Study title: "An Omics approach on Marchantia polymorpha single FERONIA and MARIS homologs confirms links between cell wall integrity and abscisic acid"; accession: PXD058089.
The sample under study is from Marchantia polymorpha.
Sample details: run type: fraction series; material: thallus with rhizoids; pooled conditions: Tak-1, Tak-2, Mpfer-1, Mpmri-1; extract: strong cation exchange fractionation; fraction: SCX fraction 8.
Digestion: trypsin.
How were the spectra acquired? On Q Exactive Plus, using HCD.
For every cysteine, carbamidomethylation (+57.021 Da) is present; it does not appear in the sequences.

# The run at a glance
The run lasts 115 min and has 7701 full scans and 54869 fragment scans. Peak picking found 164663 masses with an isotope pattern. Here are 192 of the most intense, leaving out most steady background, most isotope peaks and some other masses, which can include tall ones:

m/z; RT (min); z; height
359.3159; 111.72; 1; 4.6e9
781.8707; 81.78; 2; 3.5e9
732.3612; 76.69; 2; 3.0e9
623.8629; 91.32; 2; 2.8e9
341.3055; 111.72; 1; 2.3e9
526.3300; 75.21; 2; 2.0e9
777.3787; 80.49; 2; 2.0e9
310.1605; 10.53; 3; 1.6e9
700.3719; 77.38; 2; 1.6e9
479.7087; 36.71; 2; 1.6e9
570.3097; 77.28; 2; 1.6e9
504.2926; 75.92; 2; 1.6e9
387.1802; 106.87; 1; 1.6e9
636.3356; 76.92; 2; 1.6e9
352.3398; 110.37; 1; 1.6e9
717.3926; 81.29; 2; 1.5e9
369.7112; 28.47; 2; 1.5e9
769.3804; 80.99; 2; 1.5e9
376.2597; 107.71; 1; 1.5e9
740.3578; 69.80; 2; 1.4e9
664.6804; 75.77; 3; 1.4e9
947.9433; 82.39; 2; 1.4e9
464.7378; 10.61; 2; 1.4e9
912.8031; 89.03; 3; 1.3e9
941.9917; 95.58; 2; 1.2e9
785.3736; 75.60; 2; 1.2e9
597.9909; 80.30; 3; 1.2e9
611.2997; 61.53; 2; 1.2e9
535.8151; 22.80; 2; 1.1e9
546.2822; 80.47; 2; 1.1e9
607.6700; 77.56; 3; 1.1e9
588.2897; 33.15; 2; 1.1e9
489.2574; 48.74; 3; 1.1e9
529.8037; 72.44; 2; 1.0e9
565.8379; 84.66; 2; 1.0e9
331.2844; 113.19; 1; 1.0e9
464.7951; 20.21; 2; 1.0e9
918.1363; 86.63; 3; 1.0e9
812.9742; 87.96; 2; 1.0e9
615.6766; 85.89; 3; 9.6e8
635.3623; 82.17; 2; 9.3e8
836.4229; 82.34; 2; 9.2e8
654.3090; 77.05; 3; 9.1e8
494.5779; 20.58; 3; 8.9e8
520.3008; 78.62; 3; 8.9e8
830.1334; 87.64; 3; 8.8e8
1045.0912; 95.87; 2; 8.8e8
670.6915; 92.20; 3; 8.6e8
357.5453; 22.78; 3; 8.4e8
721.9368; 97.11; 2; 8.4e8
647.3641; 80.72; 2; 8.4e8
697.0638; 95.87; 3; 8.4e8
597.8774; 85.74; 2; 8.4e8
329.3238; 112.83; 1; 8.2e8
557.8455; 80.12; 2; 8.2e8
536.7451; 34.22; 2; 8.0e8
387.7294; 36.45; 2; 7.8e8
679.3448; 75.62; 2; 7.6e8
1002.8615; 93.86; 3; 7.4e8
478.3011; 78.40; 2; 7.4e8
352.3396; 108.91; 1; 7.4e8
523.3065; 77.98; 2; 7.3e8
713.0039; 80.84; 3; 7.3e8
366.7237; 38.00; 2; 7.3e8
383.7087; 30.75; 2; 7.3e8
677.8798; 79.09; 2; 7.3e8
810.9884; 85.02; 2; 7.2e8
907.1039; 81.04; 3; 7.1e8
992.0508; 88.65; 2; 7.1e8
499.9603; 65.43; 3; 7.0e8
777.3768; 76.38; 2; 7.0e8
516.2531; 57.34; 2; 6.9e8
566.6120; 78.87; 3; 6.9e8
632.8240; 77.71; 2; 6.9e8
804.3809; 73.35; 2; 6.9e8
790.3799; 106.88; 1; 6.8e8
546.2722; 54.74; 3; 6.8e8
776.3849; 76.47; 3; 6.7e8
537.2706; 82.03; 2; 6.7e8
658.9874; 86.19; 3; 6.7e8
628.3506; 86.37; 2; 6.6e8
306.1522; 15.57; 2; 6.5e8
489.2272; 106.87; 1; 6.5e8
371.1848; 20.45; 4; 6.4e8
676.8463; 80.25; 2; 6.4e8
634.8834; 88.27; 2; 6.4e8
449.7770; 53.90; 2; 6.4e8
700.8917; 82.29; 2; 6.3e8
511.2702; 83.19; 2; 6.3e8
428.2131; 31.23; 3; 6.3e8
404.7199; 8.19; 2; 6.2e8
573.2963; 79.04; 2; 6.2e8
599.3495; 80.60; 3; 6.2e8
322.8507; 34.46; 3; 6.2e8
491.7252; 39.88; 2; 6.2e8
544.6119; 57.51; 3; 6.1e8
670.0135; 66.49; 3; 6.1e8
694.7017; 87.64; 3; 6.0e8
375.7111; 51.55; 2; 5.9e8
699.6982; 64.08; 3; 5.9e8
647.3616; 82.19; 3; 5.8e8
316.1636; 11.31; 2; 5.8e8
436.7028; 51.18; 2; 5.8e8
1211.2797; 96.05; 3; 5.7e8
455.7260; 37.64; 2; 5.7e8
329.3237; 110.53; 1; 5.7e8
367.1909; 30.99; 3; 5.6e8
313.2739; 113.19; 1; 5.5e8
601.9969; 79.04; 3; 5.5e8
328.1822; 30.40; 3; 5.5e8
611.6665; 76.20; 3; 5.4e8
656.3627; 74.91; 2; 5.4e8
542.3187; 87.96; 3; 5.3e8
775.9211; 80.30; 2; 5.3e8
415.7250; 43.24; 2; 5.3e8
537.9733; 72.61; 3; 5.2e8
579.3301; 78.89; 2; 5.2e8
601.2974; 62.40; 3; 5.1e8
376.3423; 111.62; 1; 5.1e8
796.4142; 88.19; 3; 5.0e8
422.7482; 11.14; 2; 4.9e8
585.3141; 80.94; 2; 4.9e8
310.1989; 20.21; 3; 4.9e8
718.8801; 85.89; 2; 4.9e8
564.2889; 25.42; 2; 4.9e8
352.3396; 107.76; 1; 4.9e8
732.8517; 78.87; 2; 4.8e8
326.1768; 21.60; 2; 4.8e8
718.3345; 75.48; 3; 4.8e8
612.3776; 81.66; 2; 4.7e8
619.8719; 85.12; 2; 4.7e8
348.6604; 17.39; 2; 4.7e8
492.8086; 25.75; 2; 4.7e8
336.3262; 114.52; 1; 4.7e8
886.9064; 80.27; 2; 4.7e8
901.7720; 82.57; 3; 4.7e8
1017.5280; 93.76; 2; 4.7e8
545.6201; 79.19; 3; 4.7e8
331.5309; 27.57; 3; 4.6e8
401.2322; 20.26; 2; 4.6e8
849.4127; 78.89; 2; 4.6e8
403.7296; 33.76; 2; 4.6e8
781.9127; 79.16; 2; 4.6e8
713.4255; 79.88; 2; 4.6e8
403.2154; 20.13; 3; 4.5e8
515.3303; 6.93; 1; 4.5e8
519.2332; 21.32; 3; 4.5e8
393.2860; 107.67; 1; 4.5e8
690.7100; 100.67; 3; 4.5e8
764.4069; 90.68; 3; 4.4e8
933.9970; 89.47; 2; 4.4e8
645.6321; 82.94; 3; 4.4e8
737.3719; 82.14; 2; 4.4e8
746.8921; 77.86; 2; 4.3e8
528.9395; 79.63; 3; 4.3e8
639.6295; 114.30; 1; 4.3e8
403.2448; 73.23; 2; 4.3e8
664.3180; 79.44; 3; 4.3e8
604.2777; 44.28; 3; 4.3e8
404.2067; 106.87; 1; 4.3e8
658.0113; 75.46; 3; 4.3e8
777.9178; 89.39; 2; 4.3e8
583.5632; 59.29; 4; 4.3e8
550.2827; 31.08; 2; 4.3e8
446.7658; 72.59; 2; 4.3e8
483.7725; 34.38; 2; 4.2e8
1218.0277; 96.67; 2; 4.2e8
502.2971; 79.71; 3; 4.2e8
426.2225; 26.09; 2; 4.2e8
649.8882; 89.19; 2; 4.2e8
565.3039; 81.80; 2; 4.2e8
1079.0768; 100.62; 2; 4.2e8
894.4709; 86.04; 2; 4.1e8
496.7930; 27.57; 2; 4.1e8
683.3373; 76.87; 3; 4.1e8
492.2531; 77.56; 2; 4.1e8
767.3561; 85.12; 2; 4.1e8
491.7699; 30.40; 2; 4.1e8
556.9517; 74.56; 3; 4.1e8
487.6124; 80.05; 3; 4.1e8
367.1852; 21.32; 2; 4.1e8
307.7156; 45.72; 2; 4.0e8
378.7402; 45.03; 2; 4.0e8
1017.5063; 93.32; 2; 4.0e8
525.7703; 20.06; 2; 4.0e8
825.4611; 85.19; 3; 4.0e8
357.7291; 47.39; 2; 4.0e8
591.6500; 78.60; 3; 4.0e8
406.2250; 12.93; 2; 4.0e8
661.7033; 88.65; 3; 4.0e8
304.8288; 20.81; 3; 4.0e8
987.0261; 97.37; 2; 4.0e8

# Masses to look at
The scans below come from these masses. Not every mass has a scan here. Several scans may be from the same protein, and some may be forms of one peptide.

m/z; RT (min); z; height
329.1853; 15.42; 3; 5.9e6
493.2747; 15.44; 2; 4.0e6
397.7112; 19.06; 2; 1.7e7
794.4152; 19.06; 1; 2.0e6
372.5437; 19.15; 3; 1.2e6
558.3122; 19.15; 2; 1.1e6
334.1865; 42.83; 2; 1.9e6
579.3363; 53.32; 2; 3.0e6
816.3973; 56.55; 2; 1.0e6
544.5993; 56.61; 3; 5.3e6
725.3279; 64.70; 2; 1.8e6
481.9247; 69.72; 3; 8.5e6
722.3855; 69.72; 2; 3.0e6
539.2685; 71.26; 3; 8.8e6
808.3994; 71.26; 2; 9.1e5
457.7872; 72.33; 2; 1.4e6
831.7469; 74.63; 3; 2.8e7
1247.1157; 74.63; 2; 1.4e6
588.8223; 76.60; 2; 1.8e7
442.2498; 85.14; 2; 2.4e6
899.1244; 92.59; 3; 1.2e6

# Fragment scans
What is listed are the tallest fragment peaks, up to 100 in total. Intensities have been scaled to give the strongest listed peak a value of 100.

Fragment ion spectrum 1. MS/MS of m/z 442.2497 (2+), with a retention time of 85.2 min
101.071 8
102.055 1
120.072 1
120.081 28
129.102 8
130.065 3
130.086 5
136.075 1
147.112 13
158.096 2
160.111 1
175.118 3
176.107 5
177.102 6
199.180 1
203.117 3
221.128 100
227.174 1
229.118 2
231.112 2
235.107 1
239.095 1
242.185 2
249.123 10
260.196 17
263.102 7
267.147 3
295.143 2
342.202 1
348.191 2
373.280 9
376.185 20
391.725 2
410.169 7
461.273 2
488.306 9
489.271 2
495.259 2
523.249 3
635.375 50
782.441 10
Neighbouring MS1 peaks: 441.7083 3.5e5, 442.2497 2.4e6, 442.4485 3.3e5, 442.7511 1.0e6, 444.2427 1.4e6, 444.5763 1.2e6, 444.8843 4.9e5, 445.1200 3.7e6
Marked peaks: y1 = 147.11, y2 = 260.20, y3 = 373.28, y4 = 488.31, y5 = 635.38, y6 = 782.44, y6²⁺ = 391.73, b2 = 249.12, y1-H2O = 129.10, y1-NH3 = 130.09, y2-H2O = 242.19, b2-H2O = 231.11, a2 = 221.13, int(IL-CO) = 199.18, int(IL) = 227.17, int(DI) = 229.12, int(FD-CO) = 235.11, int(FD) = 263.10, int(FF-CO) = 267.15, int(FF) = 295.14, int(DIL) = 342.20, int(FDI) = 376.19, int(FFD) = 410.17, int(FDIL) = 489.27, immonium F = 120.08
Leading candidate: TFFDILK
Match confidence: 0.99

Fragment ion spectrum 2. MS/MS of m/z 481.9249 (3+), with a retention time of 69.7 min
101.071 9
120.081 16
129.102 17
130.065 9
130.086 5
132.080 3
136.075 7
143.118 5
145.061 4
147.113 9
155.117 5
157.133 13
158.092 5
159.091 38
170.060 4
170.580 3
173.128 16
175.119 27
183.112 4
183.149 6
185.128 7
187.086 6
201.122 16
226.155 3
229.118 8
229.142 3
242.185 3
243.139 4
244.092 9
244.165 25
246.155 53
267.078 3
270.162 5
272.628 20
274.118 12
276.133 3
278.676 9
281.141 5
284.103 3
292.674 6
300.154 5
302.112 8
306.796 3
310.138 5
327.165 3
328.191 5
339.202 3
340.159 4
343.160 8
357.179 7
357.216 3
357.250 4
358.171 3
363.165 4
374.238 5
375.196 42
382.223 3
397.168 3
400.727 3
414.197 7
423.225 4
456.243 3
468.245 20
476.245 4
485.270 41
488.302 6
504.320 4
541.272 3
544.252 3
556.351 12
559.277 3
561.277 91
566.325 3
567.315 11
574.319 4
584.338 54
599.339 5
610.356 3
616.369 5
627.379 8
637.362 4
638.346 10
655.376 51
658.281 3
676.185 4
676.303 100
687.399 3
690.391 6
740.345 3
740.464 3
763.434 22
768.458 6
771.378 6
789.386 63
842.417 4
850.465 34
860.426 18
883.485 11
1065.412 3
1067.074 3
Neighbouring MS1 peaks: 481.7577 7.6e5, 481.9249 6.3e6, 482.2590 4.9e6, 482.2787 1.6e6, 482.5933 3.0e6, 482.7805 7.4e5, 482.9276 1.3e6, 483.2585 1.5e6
Marked peaks: y1 = 175.12, y2 = 246.16, y3 = 375.20, y4 = 561.28, y4²⁺ = 281.14, y5 = 676.30, y6 = 789.39, y7 = 860.43, b2 = 242.19, b3 = 357.22, b4 = 485.27, b4²⁺ = 243.14, b5 = 584.34, b5²⁺ = 292.67, b6 = 655.38, b6²⁺ = 328.19, b7 = 768.46, b8 = 883.49, y1-NH3 = 158.09, y3-NH3 = 358.17, y4-NH3 = 544.25, y4-NH3²⁺ = 272.63, y6-H2O = 771.38, y7-H2O = 842.42, b3-H2O = 339.20, b4-NH3 = 468.25, b5-H2O = 566.33, b5-NH3 = 567.32, b6-H2O = 637.36, b6-NH3 = 638.35, a6 = 627.38, a7 = 740.46, parent-NH3³⁺ = 476.25, int(AL-CO) = 157.13, int(AL) = 185.13, int(LD-CO) = 201.12, int(LD) = 229.12, int(DQ) = 244.09, int(DW-CO) = 274.12, int(ALD) = 300.15, int(DW) = 302.11, int(DQV) = 343.16, int(DQVA) = 414.20, int(LDQV) = 456.24, immonium Q = 101.07, immonium W = 159.09
Leading candidate: KLDQVALDWEAR
Match confidence: 0.99

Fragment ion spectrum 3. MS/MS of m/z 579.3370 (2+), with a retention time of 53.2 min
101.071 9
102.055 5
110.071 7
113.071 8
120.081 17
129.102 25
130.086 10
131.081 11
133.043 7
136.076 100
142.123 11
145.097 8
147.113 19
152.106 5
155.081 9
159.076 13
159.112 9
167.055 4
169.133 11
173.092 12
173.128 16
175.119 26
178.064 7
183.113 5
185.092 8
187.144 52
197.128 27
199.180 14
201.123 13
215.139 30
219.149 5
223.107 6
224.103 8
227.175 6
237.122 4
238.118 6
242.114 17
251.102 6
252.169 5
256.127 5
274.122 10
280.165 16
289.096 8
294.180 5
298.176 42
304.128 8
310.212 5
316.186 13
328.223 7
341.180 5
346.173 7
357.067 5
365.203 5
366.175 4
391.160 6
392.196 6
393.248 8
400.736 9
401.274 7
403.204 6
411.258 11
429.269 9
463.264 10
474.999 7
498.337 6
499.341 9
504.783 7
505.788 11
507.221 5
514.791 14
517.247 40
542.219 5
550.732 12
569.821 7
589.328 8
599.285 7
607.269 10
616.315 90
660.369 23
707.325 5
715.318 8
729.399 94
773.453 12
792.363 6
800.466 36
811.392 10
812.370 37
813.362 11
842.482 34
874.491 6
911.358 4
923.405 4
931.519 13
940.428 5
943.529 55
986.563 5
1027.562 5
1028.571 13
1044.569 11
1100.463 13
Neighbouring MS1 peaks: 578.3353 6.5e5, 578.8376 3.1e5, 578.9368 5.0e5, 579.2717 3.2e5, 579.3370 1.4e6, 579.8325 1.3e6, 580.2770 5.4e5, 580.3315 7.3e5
Marked peaks: y1 = 175.12, y3 = 403.20, y4 = 517.25, y5 = 616.32, y6 = 729.40, y6²⁺ = 365.20, y7 = 842.48, y8 = 943.53, y9 = 1044.57, b2 = 215.14, b3 = 316.19, b4 = 429.27, y5-NH3 = 599.29, y8-H2O²⁺ = 463.26, b2-H2O = 197.13, b3-H2O = 298.18, b4-H2O = 411.26, a2 = 187.14, a4 = 401.27, int(TLL-H2O) = 310.21, int(TLL) = 328.22
Leading candidate: LTTLLVNNNR
Match confidence: 0.99

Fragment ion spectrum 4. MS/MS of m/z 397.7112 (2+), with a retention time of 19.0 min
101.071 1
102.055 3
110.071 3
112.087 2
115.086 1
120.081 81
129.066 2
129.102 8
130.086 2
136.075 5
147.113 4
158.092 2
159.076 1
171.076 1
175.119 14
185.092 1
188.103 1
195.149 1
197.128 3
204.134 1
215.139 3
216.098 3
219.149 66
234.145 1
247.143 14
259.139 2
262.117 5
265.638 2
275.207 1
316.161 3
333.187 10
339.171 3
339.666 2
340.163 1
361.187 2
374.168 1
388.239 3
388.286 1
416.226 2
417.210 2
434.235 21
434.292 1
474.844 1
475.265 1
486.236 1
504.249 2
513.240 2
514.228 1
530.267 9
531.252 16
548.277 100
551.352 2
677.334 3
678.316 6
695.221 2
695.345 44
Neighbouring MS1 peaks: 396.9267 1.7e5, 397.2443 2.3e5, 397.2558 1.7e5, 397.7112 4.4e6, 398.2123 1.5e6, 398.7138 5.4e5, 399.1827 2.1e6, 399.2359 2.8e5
Marked peaks: y1 = 175.12, y3 = 333.19, y4 = 434.24, y5 = 548.28, y6 = 695.35, b2 = 247.14, b3 = 361.19, y1-NH3 = 158.09, y2-NH3 = 259.14, y3-NH3 = 316.16, y4-H2O = 416.23, y4-NH3 = 417.21, y5-H2O = 530.27, y5-NH3 = 531.25, y5-H2O²⁺ = 265.64, y6-H2O = 677.33, y6-NH3 = 678.32, y6-H2O²⁺ = 339.17, y6-NH3²⁺ = 339.67, a2 = 219.15, int(TG) = 159.08, int(NT-CO) = 188.10, int(NT) = 216.10, int(FN) = 262.12, int(NTGT) = 374.17, immonium R-NH3 = 112.09, immonium F = 120.08
Leading candidate: VFNTGTR
Match confidence: 0.99

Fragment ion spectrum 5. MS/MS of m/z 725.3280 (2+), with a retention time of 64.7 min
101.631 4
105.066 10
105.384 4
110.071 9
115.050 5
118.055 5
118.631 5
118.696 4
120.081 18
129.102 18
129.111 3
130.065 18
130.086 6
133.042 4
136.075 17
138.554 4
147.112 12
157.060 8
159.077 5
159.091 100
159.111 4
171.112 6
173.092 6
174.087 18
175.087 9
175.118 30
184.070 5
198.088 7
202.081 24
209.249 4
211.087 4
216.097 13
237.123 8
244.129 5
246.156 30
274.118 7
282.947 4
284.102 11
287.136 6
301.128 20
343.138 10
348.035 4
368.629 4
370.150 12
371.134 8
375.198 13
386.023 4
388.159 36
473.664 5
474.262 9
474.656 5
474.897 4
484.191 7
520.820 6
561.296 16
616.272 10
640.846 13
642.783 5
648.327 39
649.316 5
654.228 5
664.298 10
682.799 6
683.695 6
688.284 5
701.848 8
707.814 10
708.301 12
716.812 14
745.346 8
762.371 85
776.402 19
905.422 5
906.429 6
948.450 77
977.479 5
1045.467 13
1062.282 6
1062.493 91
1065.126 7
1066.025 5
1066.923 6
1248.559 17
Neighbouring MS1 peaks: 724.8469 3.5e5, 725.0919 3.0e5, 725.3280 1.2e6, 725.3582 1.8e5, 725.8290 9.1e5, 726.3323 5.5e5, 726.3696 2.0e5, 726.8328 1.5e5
Marked peaks: y1 = 175.12, y2 = 246.16, y3 = 375.20, y4 = 474.26, y5 = 561.30, y6 = 648.33, y7 = 762.37, y8 = 948.45, y9 = 1062.49, y10 = 1248.56, b2 = 202.08, b3 = 388.16, b5 = 688.28, y7-NH3 = 745.35, y9-NH3 = 1045.47, y10-NH3²⁺ = 616.27, b2-H2O = 184.07, b3-H2O = 370.15, b3-NH3 = 371.13, b4-H2O = 484.19, a2 = 174.09, parent-NH3²⁺ = 716.81, int(SW) = 274.12, int(WN) = 301.13, immonium R = 129.11, immonium W = 159.09
Leading candidate: NSWNWNSSVEAR
Match confidence: 0.99

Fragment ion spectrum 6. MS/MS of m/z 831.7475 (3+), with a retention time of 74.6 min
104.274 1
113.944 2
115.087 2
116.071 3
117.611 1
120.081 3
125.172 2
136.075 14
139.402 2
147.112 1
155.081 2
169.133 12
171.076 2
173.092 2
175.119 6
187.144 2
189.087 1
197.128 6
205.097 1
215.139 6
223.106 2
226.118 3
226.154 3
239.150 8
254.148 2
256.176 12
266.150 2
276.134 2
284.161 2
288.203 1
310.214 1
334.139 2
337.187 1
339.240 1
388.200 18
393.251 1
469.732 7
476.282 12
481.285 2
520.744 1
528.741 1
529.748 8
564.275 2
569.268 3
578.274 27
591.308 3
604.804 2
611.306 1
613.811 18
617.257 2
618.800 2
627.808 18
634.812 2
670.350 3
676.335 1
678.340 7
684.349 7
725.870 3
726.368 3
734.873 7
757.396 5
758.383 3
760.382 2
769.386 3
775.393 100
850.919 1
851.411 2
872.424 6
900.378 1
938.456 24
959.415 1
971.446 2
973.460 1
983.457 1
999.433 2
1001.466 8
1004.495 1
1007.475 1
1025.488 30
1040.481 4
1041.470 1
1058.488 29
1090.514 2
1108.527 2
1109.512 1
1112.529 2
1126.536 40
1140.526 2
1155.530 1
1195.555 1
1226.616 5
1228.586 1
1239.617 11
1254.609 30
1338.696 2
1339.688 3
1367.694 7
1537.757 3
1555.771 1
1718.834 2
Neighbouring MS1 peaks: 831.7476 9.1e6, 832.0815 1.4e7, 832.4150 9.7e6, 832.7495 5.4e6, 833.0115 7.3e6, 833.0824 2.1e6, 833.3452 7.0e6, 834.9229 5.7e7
Marked peaks: y1 = 175.12, y2 = 288.20, y4 = 476.28, y5 = 591.31, y6 = 678.34, y7 = 775.39, y7²⁺ = 388.20, y8 = 938.46, y8²⁺ = 469.73, y9 = 1025.49, y10 = 1126.54, y11 = 1239.62, y12 = 1338.70, b2 = 256.18, b4 = 481.29, b6 = 757.40, b7 = 872.42, b8 = 1001.47, b9 = 1058.49, b9²⁺ = 529.75, b10 = 1155.53, b10²⁺ = 578.27, b11 = 1254.61, b11²⁺ = 627.81, b12 = 1367.69, b12²⁺ = 684.35, b13²⁺ = 734.87, b14 = 1555.77, b15 = 1718.83, y9-H2O = 1007.48, y10-H2O = 1108.53, y10-NH3 = 1109.51, y11-H2O²⁺ = 611.31, b2-NH3 = 239.15, b2-NH3²⁺ = 120.08, b8-H2O = 983.46, b9-H2O = 1040.48, b9-NH3 = 1041.47, b9-H2O²⁺ = 520.74, b10-H2O²⁺ = 569.27, b11-H2O²⁺ = 618.80, b13-H2O²⁺ = 725.87, b14-H2O = 1537.76, b14-H2O²⁺ = 769.39, b15-H2O²⁺ = 850.92, b15-NH3²⁺ = 851.41, a11 = 1226.62, int(GP) = 155.08, int(PV-CO) = 169.13, int(TS-H2O) = 171.08, int(IT-CO) = 187.14, int(TS) = 189.09, int(PV) = 197.13, int(IT) = 215.14, int(PQ) = 226.12, int(GPV) = 254.15, int(QF) = 276.13, int(PVI) = 310.21, int(PQFED) = 617.26, immonium Y = 136.08, b13-H2O²⁺ 13C = 726.37
Leading candidate: VRPQFEDEGPVITSYPSDSTIR
Match confidence: 0.99

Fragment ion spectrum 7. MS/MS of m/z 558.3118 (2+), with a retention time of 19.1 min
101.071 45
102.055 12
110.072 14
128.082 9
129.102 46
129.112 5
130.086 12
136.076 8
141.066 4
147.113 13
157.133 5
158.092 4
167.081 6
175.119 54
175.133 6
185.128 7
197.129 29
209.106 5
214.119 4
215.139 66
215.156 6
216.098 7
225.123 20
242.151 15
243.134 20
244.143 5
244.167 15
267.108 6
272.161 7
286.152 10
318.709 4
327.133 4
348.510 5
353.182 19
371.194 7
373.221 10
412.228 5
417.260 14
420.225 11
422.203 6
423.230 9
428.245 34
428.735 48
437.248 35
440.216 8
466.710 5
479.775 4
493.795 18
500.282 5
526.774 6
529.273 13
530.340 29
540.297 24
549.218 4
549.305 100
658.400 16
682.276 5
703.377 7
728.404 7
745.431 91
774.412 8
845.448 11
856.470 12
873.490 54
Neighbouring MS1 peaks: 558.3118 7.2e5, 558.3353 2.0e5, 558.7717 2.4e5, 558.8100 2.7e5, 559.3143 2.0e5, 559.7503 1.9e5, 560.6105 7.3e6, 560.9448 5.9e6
Marked peaks: y1 = 175.12, y3 = 417.26, y4 = 530.34, y5 = 658.40, y6 = 745.43, y6²⁺ = 373.22, y7 = 873.49, y7²⁺ = 437.25, y8²⁺ = 493.80, b2 = 243.13, b3 = 371.19, y1-NH3 = 158.09, y6-NH3 = 728.40, y7-NH3 = 856.47, y7-H2O²⁺ = 428.25, y7-NH3²⁺ = 428.74, b2-H2O = 225.12, b3-H2O = 353.18, b4-H2O = 440.22, a1 = 102.06, a2 = 215.14, parent-H2O²⁺ = 549.31, int(QS) = 216.10, int(LQ) = 242.15, immonium Q = 101.07
Leading candidate: ELQSQLNKR
Match confidence: 0.99

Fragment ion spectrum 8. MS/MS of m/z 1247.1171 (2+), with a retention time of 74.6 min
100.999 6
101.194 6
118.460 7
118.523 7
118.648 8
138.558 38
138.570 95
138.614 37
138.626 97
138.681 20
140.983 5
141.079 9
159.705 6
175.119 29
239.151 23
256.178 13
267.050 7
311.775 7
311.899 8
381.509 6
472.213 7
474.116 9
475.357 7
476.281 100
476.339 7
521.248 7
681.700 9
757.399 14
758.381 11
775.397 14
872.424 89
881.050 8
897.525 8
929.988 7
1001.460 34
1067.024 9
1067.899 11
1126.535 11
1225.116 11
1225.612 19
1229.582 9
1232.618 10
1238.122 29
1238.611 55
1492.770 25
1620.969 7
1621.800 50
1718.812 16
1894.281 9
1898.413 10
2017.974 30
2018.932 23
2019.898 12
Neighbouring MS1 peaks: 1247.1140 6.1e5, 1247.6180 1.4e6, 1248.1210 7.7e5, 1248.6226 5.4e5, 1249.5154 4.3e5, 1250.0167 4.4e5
The same neutral mass as scan 6, in a different charge state and at about the same time. The peaks in common include scan 6's b6, b7, b8, b15, y1, y4, y7 and y10.
Marked peaks: y1 = 175.12, y4 = 476.28, y7 = 775.40, y10 = 1126.54, y14 = 1492.77, y15 = 1621.80, b2 = 256.18, b6 = 757.40, b7 = 872.42, b8 = 1001.46, b15 = 1718.81, b18 = 2017.97, y7-NH3 = 758.38, b2-NH3 = 239.15, parent-H2O²⁺ = 1238.12, parent-NH3²⁺ = 1238.61
Leading candidate: VRPQFEDEGPVITSYPSDSTIR
Match confidence: 0.90

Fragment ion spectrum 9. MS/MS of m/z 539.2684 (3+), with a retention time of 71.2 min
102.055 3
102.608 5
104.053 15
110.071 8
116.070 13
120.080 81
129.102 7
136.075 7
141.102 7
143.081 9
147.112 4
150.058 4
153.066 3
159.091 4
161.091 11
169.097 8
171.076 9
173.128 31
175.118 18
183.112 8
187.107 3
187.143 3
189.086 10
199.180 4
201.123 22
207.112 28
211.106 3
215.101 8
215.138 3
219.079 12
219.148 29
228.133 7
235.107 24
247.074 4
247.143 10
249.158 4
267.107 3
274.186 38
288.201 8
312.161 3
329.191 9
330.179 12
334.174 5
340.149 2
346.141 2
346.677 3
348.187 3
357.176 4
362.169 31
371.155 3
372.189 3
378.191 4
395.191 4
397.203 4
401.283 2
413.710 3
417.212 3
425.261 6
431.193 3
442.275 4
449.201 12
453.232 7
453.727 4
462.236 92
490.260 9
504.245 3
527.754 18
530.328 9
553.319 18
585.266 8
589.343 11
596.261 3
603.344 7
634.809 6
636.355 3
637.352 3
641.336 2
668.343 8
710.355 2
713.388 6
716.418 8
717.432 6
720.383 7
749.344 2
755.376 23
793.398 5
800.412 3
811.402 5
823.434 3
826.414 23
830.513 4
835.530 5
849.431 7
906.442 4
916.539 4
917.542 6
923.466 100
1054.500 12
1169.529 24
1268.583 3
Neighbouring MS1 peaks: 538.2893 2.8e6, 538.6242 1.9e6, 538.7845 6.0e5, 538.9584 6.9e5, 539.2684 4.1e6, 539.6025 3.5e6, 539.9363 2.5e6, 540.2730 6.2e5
Marked peaks: y1 = 175.12, y2 = 288.20, y3 = 425.26, y4 = 553.32, y5 = 668.34, y6 = 755.38, y6²⁺ = 378.19, y7 = 826.41, y7²⁺ = 413.71, y8 = 923.47, y8²⁺ = 462.24, y9 = 1054.50, y9²⁺ = 527.75, y10 = 1169.53, y10²⁺ = 585.27, y11 = 1268.58, y11²⁺ = 634.81, b2 = 201.12, b3 = 348.19, y8-NH3 = 906.44, y8-H2O²⁺ = 453.23, y8-NH3²⁺ = 453.73, b2-H2O = 183.11, b3-H2O = 330.18, a2 = 173.13, int(PA-CO) = 141.10, int(PA) = 169.10, int(VD-CO) = 187.11, int(SF-CO) = 207.11, int(VD) = 215.10, int(DM-CO) = 219.08, int(FV-CO) = 219.15, int(SF) = 235.11, int(DM) = 247.07, int(FV) = 247.14, int(SFV) = 334.17, int(VDM) = 346.14, int(FVD) = 362.17, int(PASD) = 371.16, int(SFVD) = 449.20, immonium M = 104.05, immonium H = 110.07, immonium F = 120.08
Leading candidate: ISFVDMPASDQHLR
Match confidence: 0.99

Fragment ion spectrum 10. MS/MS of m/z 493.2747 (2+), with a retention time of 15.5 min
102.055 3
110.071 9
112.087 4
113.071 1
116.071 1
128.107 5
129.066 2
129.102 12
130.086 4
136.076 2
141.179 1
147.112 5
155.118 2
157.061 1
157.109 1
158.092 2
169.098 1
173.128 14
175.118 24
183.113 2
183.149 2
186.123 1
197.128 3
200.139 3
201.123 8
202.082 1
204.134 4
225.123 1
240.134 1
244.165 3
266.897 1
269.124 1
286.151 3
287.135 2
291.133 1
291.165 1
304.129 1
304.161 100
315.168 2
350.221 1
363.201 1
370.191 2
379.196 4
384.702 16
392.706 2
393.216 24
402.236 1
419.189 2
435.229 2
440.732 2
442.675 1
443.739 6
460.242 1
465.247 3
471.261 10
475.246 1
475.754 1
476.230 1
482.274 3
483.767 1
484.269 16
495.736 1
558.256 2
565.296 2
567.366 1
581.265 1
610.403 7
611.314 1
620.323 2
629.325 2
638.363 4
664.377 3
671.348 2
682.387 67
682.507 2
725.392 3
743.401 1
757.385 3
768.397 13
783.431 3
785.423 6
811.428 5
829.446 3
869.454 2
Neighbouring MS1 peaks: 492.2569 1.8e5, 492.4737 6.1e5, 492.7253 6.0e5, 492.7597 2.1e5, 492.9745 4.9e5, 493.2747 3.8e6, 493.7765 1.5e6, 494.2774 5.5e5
Marked peaks: y1 = 175.12, y2 = 304.16, y3 = 419.19, y6 = 785.42, y6²⁺ = 393.22, y7²⁺ = 443.74, b2 = 201.12, b6 = 682.39, b7 = 811.43, y1-H2O = 157.11, y1-NH3 = 158.09, y2-H2O = 286.15, y2-NH3 = 287.14, y4-NH3 = 558.26, y5-NH3 = 671.35, y6-NH3 = 768.40, y6-NH3²⁺ = 384.70, y7-NH3²⁺ = 435.23, b2-H2O = 183.11, b6-H2O = 664.38, a2 = 173.13, a7 = 783.43, parent-H2O²⁺ = 484.27, int(PIRD) = 482.27, int(PIRDE) = 611.31, immonium E = 102.06, immonium R-NH3 = 112.09
Leading candidate: VTPIRDER
Match confidence: 0.95

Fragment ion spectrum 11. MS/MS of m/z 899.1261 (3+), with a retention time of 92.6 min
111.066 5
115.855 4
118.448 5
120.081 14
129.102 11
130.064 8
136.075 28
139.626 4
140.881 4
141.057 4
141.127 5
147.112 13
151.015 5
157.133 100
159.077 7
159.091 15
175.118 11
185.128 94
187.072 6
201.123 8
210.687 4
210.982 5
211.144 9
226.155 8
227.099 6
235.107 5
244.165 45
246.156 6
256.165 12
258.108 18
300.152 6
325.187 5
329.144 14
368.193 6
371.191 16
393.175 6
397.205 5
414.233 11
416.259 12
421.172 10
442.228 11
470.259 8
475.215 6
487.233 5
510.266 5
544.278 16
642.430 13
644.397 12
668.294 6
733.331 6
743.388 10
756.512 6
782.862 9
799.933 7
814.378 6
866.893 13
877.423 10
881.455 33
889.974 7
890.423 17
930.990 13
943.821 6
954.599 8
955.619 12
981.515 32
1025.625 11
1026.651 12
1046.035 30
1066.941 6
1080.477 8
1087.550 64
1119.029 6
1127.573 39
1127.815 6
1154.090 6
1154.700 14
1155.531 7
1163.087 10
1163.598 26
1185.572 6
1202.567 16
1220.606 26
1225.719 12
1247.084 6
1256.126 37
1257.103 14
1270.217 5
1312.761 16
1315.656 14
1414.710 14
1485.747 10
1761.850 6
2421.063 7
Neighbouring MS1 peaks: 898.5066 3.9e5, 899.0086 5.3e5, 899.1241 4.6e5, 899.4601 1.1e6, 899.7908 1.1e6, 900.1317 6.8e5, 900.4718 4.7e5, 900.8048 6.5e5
Marked peaks: y1 = 147.11, y2 = 244.17, y4 = 470.26, y9 = 1087.55, y9²⁺ = 544.28, y10 = 1202.57, y11 = 1315.66, y12 = 1414.71, y13 = 1485.75, y13²⁺ = 743.39, y14²⁺ = 799.93, y15²⁺ = 881.46, y16²⁺ = 930.99, y17²⁺ = 981.52, y18²⁺ = 1046.04, y19²⁺ = 1127.57, y20²⁺ = 1163.09, y21²⁺ = 1220.61, y22²⁺ = 1256.13, b2 = 185.13, b3 = 256.17, b4 = 371.19, b5 = 442.23, y1-H2O = 129.10, y2-H2O = 226.16, y8-NH3²⁺ = 487.23, y20-H2O²⁺ = 1154.09, a2 = 157.13, a5 = 414.23, int(AD-CO) = 159.08, int(AD) = 187.07, int(TV) = 201.12, int(PE) = 227.10, int(AY) = 235.11, int(LAD) = 300.15, int(ADAY) = 421.17, immonium Y = 136.08, y20²⁺ 13C = 1163.60
Leading candidate: ALADAYETVYLAVLDPSNRYPEPK
Match confidence: 0.99
Further peaks fit a co-eluting peptide: AEGGGLSAQAQAILLGIAR (2+, m/z 898.50): y1 = 175.12, y2 = 246.16, b3 = 258.11, y4 = 416.26, y6 = 642.43, y9 = 954.60

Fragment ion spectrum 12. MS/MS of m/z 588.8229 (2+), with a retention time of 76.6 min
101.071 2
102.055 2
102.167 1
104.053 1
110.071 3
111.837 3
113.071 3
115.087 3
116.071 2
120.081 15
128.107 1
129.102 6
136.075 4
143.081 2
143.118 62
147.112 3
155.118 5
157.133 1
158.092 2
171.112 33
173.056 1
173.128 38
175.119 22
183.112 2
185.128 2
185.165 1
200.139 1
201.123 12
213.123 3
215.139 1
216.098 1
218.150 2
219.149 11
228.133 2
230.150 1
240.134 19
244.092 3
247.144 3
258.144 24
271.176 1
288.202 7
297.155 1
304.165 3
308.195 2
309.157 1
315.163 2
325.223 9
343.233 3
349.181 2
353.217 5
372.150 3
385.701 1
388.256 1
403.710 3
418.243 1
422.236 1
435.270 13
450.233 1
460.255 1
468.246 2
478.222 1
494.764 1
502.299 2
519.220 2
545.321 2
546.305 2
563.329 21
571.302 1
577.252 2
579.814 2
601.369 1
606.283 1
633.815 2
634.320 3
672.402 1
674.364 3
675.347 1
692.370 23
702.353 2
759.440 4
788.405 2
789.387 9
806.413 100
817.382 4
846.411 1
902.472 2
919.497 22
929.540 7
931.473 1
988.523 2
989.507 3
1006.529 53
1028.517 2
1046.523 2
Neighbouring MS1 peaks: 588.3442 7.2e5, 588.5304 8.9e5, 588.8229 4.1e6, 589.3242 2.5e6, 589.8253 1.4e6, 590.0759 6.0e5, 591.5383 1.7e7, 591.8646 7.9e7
Marked peaks: y1 = 175.12, y2 = 288.20, y3 = 435.27, y4 = 563.33, y5 = 692.37, y6 = 806.41, y6²⁺ = 403.71, y7 = 919.50, y7²⁺ = 460.26, y8 = 1006.53, b2 = 171.11, b3 = 258.14, y1-NH3 = 158.09, y2-NH3 = 271.18, y3-NH3 = 418.24, y4-H2O = 545.32, y4-NH3 = 546.31, y5-H2O = 674.36, y5-NH3 = 675.35, y6-H2O = 788.41, y6-NH3 = 789.39, y7-NH3 = 902.47, y8-H2O = 988.52, y8-NH3 = 989.51, y8-H2O²⁺ = 494.76, b3-H2O = 240.13, b4-H2O = 353.22, b5-NH3 = 468.25, a2 = 143.12, a3 = 230.15, parent-H2O²⁺ = 579.81, int(LS-CO) = 173.13, int(LS-H2O) = 183.11, int(IN-CO) = 200.14, int(LS) = 201.12, int(NE-CO) = 216.10, int(IN) = 228.13, int(NE) = 244.09, int(SIN-H2O) = 297.16, int(SIN) = 315.16, int(NEQ) = 372.15, int(NEQF) = 519.22, immonium Q = 101.07, immonium E = 102.06, immonium F = 120.08
Leading candidate: GLSINEQFLR
Match confidence: 0.99

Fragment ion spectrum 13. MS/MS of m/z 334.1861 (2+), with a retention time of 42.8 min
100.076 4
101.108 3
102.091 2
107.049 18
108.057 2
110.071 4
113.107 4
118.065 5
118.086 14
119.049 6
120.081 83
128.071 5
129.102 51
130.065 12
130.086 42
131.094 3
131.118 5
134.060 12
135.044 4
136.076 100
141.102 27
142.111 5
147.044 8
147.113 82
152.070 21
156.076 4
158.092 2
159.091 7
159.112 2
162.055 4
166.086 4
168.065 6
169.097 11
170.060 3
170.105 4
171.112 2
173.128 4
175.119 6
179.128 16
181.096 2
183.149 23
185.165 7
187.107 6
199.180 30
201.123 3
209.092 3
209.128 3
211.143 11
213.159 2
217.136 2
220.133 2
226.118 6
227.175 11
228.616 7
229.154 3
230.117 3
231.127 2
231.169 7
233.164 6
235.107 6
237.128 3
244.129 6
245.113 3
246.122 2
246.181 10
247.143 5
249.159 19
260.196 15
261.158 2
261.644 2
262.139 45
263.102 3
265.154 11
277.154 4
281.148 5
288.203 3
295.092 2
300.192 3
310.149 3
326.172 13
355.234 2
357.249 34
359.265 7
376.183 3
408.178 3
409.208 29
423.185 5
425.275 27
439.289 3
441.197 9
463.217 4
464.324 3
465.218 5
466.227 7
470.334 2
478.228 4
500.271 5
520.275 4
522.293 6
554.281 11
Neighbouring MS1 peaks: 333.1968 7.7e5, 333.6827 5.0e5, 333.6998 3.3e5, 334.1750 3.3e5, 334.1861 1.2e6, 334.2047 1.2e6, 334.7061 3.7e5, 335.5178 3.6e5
Marked peaks: no ion series assigned
Leading candidate: none found

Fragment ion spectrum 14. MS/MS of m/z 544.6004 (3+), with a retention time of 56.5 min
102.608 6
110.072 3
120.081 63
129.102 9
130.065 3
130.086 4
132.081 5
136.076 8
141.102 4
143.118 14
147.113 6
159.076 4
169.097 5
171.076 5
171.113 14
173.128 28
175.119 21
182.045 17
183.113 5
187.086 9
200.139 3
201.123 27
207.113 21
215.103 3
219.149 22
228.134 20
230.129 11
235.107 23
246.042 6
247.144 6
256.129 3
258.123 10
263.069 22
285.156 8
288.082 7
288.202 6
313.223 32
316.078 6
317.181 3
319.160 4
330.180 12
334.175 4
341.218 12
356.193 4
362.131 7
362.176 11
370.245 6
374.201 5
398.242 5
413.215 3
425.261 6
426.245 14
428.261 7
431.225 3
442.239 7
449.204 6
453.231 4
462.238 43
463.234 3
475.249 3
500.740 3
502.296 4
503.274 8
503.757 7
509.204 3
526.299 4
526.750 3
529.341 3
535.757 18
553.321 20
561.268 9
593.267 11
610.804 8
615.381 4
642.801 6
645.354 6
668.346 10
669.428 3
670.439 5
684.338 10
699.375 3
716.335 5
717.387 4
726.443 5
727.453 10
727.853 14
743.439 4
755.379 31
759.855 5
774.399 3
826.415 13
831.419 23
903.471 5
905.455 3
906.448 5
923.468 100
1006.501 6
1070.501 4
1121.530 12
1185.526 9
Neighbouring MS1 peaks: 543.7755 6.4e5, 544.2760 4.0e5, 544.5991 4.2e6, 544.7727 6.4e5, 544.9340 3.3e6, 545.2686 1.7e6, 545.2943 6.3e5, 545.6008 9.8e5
Against scan 9, the neutral mass is about 16.00 Da heavier. Shared peaks include that scan's y2, y3, y4, y5, y6, y7, y8 and y8²⁺. Shifted by that mass, divided by the ion's charge: that scan's y9 to 1070.50, y9²⁺ to 535.76, y10 to 1185.53, y10²⁺ to 593.27, y11²⁺ to 642.80.
Marked peaks: y1 = 175.12, y2 = 288.20, y3 = 425.26, y4 = 553.32, y5 = 668.35, y6 = 755.38, y7 = 826.42, y8 = 923.47, y8²⁺ = 462.24, y9 = 1070.50, y9²⁺ = 535.76, y10 = 1185.53, y10²⁺ = 593.27, y11²⁺ = 642.80, y12²⁺ = 716.34, y13²⁺ = 759.86, b2 = 201.12, y8-H2O = 905.46, y8-NH3 = 906.45, y8-H2O²⁺ = 453.23, y9-CH4SO = 1006.50, y9-CH4SO²⁺ = 503.76, y9-H2O²⁺ = 526.75, y10-CH4SO = 1121.53, y10-CH4SO²⁺ = 561.27, y11-CH4SO²⁺ = 610.80, y12-CH4SO²⁺ = 684.34, y13-CH4SO²⁺ = 727.85, b2-H2O = 183.11, b3-H2O = 330.18, a2 = 173.13, int(PA-CO) = 141.10, int(AS) = 159.08, int(PA) = 169.10, int(SF-CO) = 207.11, int(VD) = 215.10, int(FV-CO) = 219.15, int(SF) = 235.11, int(FV) = 247.14, int(PAS) = 256.13, int(DM(ox)) = 263.07, int(SFV) = 334.18, int(SFVD) = 449.20, int(FVDM(ox)) = 509.20, immonium H = 110.07, immonium F = 120.08
Leading candidate: ISFVDM(ox)PASDQHLR
Match confidence: 0.99
Further peaks fit a co-eluting peptide: AWGEGLGVGDK (2+, m/z 544.77): y1 = 147.11, b2 = 258.12, y3 = 319.16, y5 = 475.25, y7 = 645.35, y8 = 774.40, y9 = 831.42

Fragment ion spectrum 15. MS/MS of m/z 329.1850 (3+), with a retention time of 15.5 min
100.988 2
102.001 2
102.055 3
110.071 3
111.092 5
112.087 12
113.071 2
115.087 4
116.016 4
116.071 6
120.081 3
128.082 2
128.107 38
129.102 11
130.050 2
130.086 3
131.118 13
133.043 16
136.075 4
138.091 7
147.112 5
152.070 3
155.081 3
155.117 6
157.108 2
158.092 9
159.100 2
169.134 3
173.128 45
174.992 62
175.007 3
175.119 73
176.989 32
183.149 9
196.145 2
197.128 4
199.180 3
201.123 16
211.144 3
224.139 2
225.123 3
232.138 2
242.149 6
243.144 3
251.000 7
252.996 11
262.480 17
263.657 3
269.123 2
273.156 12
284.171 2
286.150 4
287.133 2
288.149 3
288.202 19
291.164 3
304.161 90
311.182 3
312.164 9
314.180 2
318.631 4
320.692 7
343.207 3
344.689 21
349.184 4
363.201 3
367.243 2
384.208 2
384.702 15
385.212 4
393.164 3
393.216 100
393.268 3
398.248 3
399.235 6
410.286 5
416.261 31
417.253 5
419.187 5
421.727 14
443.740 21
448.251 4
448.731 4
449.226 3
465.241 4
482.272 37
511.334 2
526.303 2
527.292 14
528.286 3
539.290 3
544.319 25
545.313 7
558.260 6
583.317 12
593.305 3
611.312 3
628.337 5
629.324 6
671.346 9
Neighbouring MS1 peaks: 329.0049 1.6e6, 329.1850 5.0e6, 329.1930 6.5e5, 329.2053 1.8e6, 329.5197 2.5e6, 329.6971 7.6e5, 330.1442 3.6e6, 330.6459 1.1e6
The same neutral mass as scan 10, in a different charge state and at about the same time. The peaks in common include scan 10's b2, y1, y2, y3, y6²⁺ and y7²⁺.
Marked peaks: y1 = 175.12, y2 = 304.16, y3 = 419.19, y4²⁺ = 288.15, y5²⁺ = 344.69, y6²⁺ = 393.22, y6³⁺ = 262.48, y7²⁺ = 443.74, b2 = 201.12, y1-H2O = 157.11, y1-NH3 = 158.09, y2-H2O = 286.15, y2-NH3 = 287.13, y4-NH3 = 558.26, y5-NH3 = 671.35, y6-H2O²⁺ = 384.21, y6-NH3²⁺ = 384.70, a2 = 173.13, int(PI-CO) = 183.15, int(PI) = 211.14, int(PIR) = 367.24, int(PIRD) = 482.27, int(PIRDE) = 611.31, immonium E = 102.06, immonium R-NH3 = 112.09
Leading candidate: VTPIRDER
Match confidence: 0.99

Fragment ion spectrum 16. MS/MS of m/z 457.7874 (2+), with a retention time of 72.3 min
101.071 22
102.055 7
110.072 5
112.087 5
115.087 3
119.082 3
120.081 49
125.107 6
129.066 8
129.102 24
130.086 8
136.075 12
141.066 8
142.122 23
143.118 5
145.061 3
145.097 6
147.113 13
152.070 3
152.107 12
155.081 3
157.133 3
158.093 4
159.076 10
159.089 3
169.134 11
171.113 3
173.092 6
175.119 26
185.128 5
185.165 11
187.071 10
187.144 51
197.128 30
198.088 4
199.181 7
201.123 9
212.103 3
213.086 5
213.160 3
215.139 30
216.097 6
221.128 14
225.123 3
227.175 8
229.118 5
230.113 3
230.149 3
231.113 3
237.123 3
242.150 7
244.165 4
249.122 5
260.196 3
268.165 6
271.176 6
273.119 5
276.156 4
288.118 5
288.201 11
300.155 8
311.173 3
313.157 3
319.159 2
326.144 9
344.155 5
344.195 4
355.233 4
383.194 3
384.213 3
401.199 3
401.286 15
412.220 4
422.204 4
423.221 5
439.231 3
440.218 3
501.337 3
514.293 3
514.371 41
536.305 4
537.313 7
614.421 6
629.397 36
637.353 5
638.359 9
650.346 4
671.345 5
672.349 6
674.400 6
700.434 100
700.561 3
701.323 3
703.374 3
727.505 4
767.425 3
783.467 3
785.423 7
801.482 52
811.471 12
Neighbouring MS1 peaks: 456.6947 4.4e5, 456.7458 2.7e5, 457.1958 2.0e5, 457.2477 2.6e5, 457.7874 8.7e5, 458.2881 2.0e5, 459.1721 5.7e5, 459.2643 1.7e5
Marked peaks: y1 = 175.12, y2 = 288.20, y3 = 401.29, y4 = 514.37, y5 = 629.40, y6 = 700.43, y7 = 801.48, b2 = 215.14, b4 = 401.20, y1-NH3 = 158.09, y2-NH3 = 271.18, y7-H2O = 783.47, b2-H2O = 197.13, b3-H2O = 268.17, b4-H2O = 383.19, a2 = 187.14, int(TA-CO) = 145.10, int(TA-H2O) = 155.08, int(AD-CO) = 159.08, int(TA) = 173.09, int(AD) = 187.07, int(LI-CO) = 199.18, int(DL-CO) = 201.12, int(LI) = 227.18, int(DL) = 229.12, int(TAD) = 288.12, int(ADL) = 300.16, immonium R-NH3 = 112.09
Leading candidate: LTADLILR
Match confidence: 0.99

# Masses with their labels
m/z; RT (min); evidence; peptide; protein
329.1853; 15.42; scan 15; VTPIRDER; Kinesin motor domain-containing protein (A0A176WHD9)
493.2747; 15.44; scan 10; VTPIRDER; Kinesin motor domain-containing protein (A0A176WHD9)
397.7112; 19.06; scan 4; VFNTGTR; Kinesin motor domain-containing protein (A0A176WHD9)
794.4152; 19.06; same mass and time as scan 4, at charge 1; VFNTGTR; Kinesin motor domain-containing protein (A0A176WHD9)
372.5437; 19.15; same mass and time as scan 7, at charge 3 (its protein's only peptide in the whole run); ELQSQLNKR; RRM domain-containing protein (A0A176VZU7) (rests on one peptide)
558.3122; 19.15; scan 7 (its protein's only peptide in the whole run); ELQSQLNKR; RRM domain-containing protein (A0A176VZU7) (rests on one peptide)
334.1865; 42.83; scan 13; unknown; -
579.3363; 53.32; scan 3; LTTLLVNNNR; U2A'/phosphoprotein 32 family A C-terminal domain-containing protein (A0A176WLG5)
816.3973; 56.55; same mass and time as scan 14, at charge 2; ISFVDM(ox)PASDQHLR; Kinesin motor domain-containing protein (A0A176WHD9)
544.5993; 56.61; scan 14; ISFVDM(ox)PASDQHLR; Kinesin motor domain-containing protein (A0A176WHD9)
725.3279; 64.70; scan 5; NSWNWNSSVEAR; Kinesin motor domain-containing protein (A0A176WHD9)
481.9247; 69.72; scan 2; KLDQVALDWEAR; Kinesin motor domain-containing protein (A0A176WHD9)
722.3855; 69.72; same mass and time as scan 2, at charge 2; KLDQVALDWEAR; Kinesin motor domain-containing protein (A0A176WHD9)
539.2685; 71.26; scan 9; ISFVDMPASDQHLR; Kinesin motor domain-containing protein (A0A176WHD9)
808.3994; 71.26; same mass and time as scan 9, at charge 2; ISFVDMPASDQHLR; Kinesin motor domain-containing protein (A0A176WHD9)
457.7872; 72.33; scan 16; LTADLILR; U2A'/phosphoprotein 32 family A C-terminal domain-containing protein (A0A176WLG5)
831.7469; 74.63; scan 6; VRPQFEDEGPVITSYPSDSTIR; Kinesin motor domain-containing protein (A0A176WHD9)
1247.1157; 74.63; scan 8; VRPQFEDEGPVITSYPSDSTIR; Kinesin motor domain-containing protein (A0A176WHD9)
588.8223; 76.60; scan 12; GLSINEQFLR; Conserved oligomeric Golgi complex subunit 6 (A0A176VJL8)
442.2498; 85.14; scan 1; TFFDILK; Conserved oligomeric Golgi complex subunit 6 (A0A176VJL8)
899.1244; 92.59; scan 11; ALADAYETVYLAVLDPSNRYPEPK; Conserved oligomeric Golgi complex subunit 6 (A0A176VJL8)

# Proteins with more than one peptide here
- Scans 1, 11 and 12: 3 peptides of Conserved oligomeric Golgi complex subunit 6 (AXG93_3873s1100, A0A176VJL8). These scans cover residues 56-65, 415-421 and 680-703 of its 719 residues.
- Scans 2, 4, 5, 6, 8, 9, 10, 14 and 15: 6 peptides of Kinesin motor domain-containing protein (AXG93_3242s1210, A0A176WHD9). These scans cover residues 17-28, 136-155, 175-196, 347-353 and 391-404 of its 1271 residues.
- Scans 3 and 16: 2 peptides of U2A'/phosphoprotein 32 family A C-terminal domain-containing protein (AXG93_3822s1270, A0A176WLG5). These scans cover residues 4-11 and 66-75 of its 272 residues.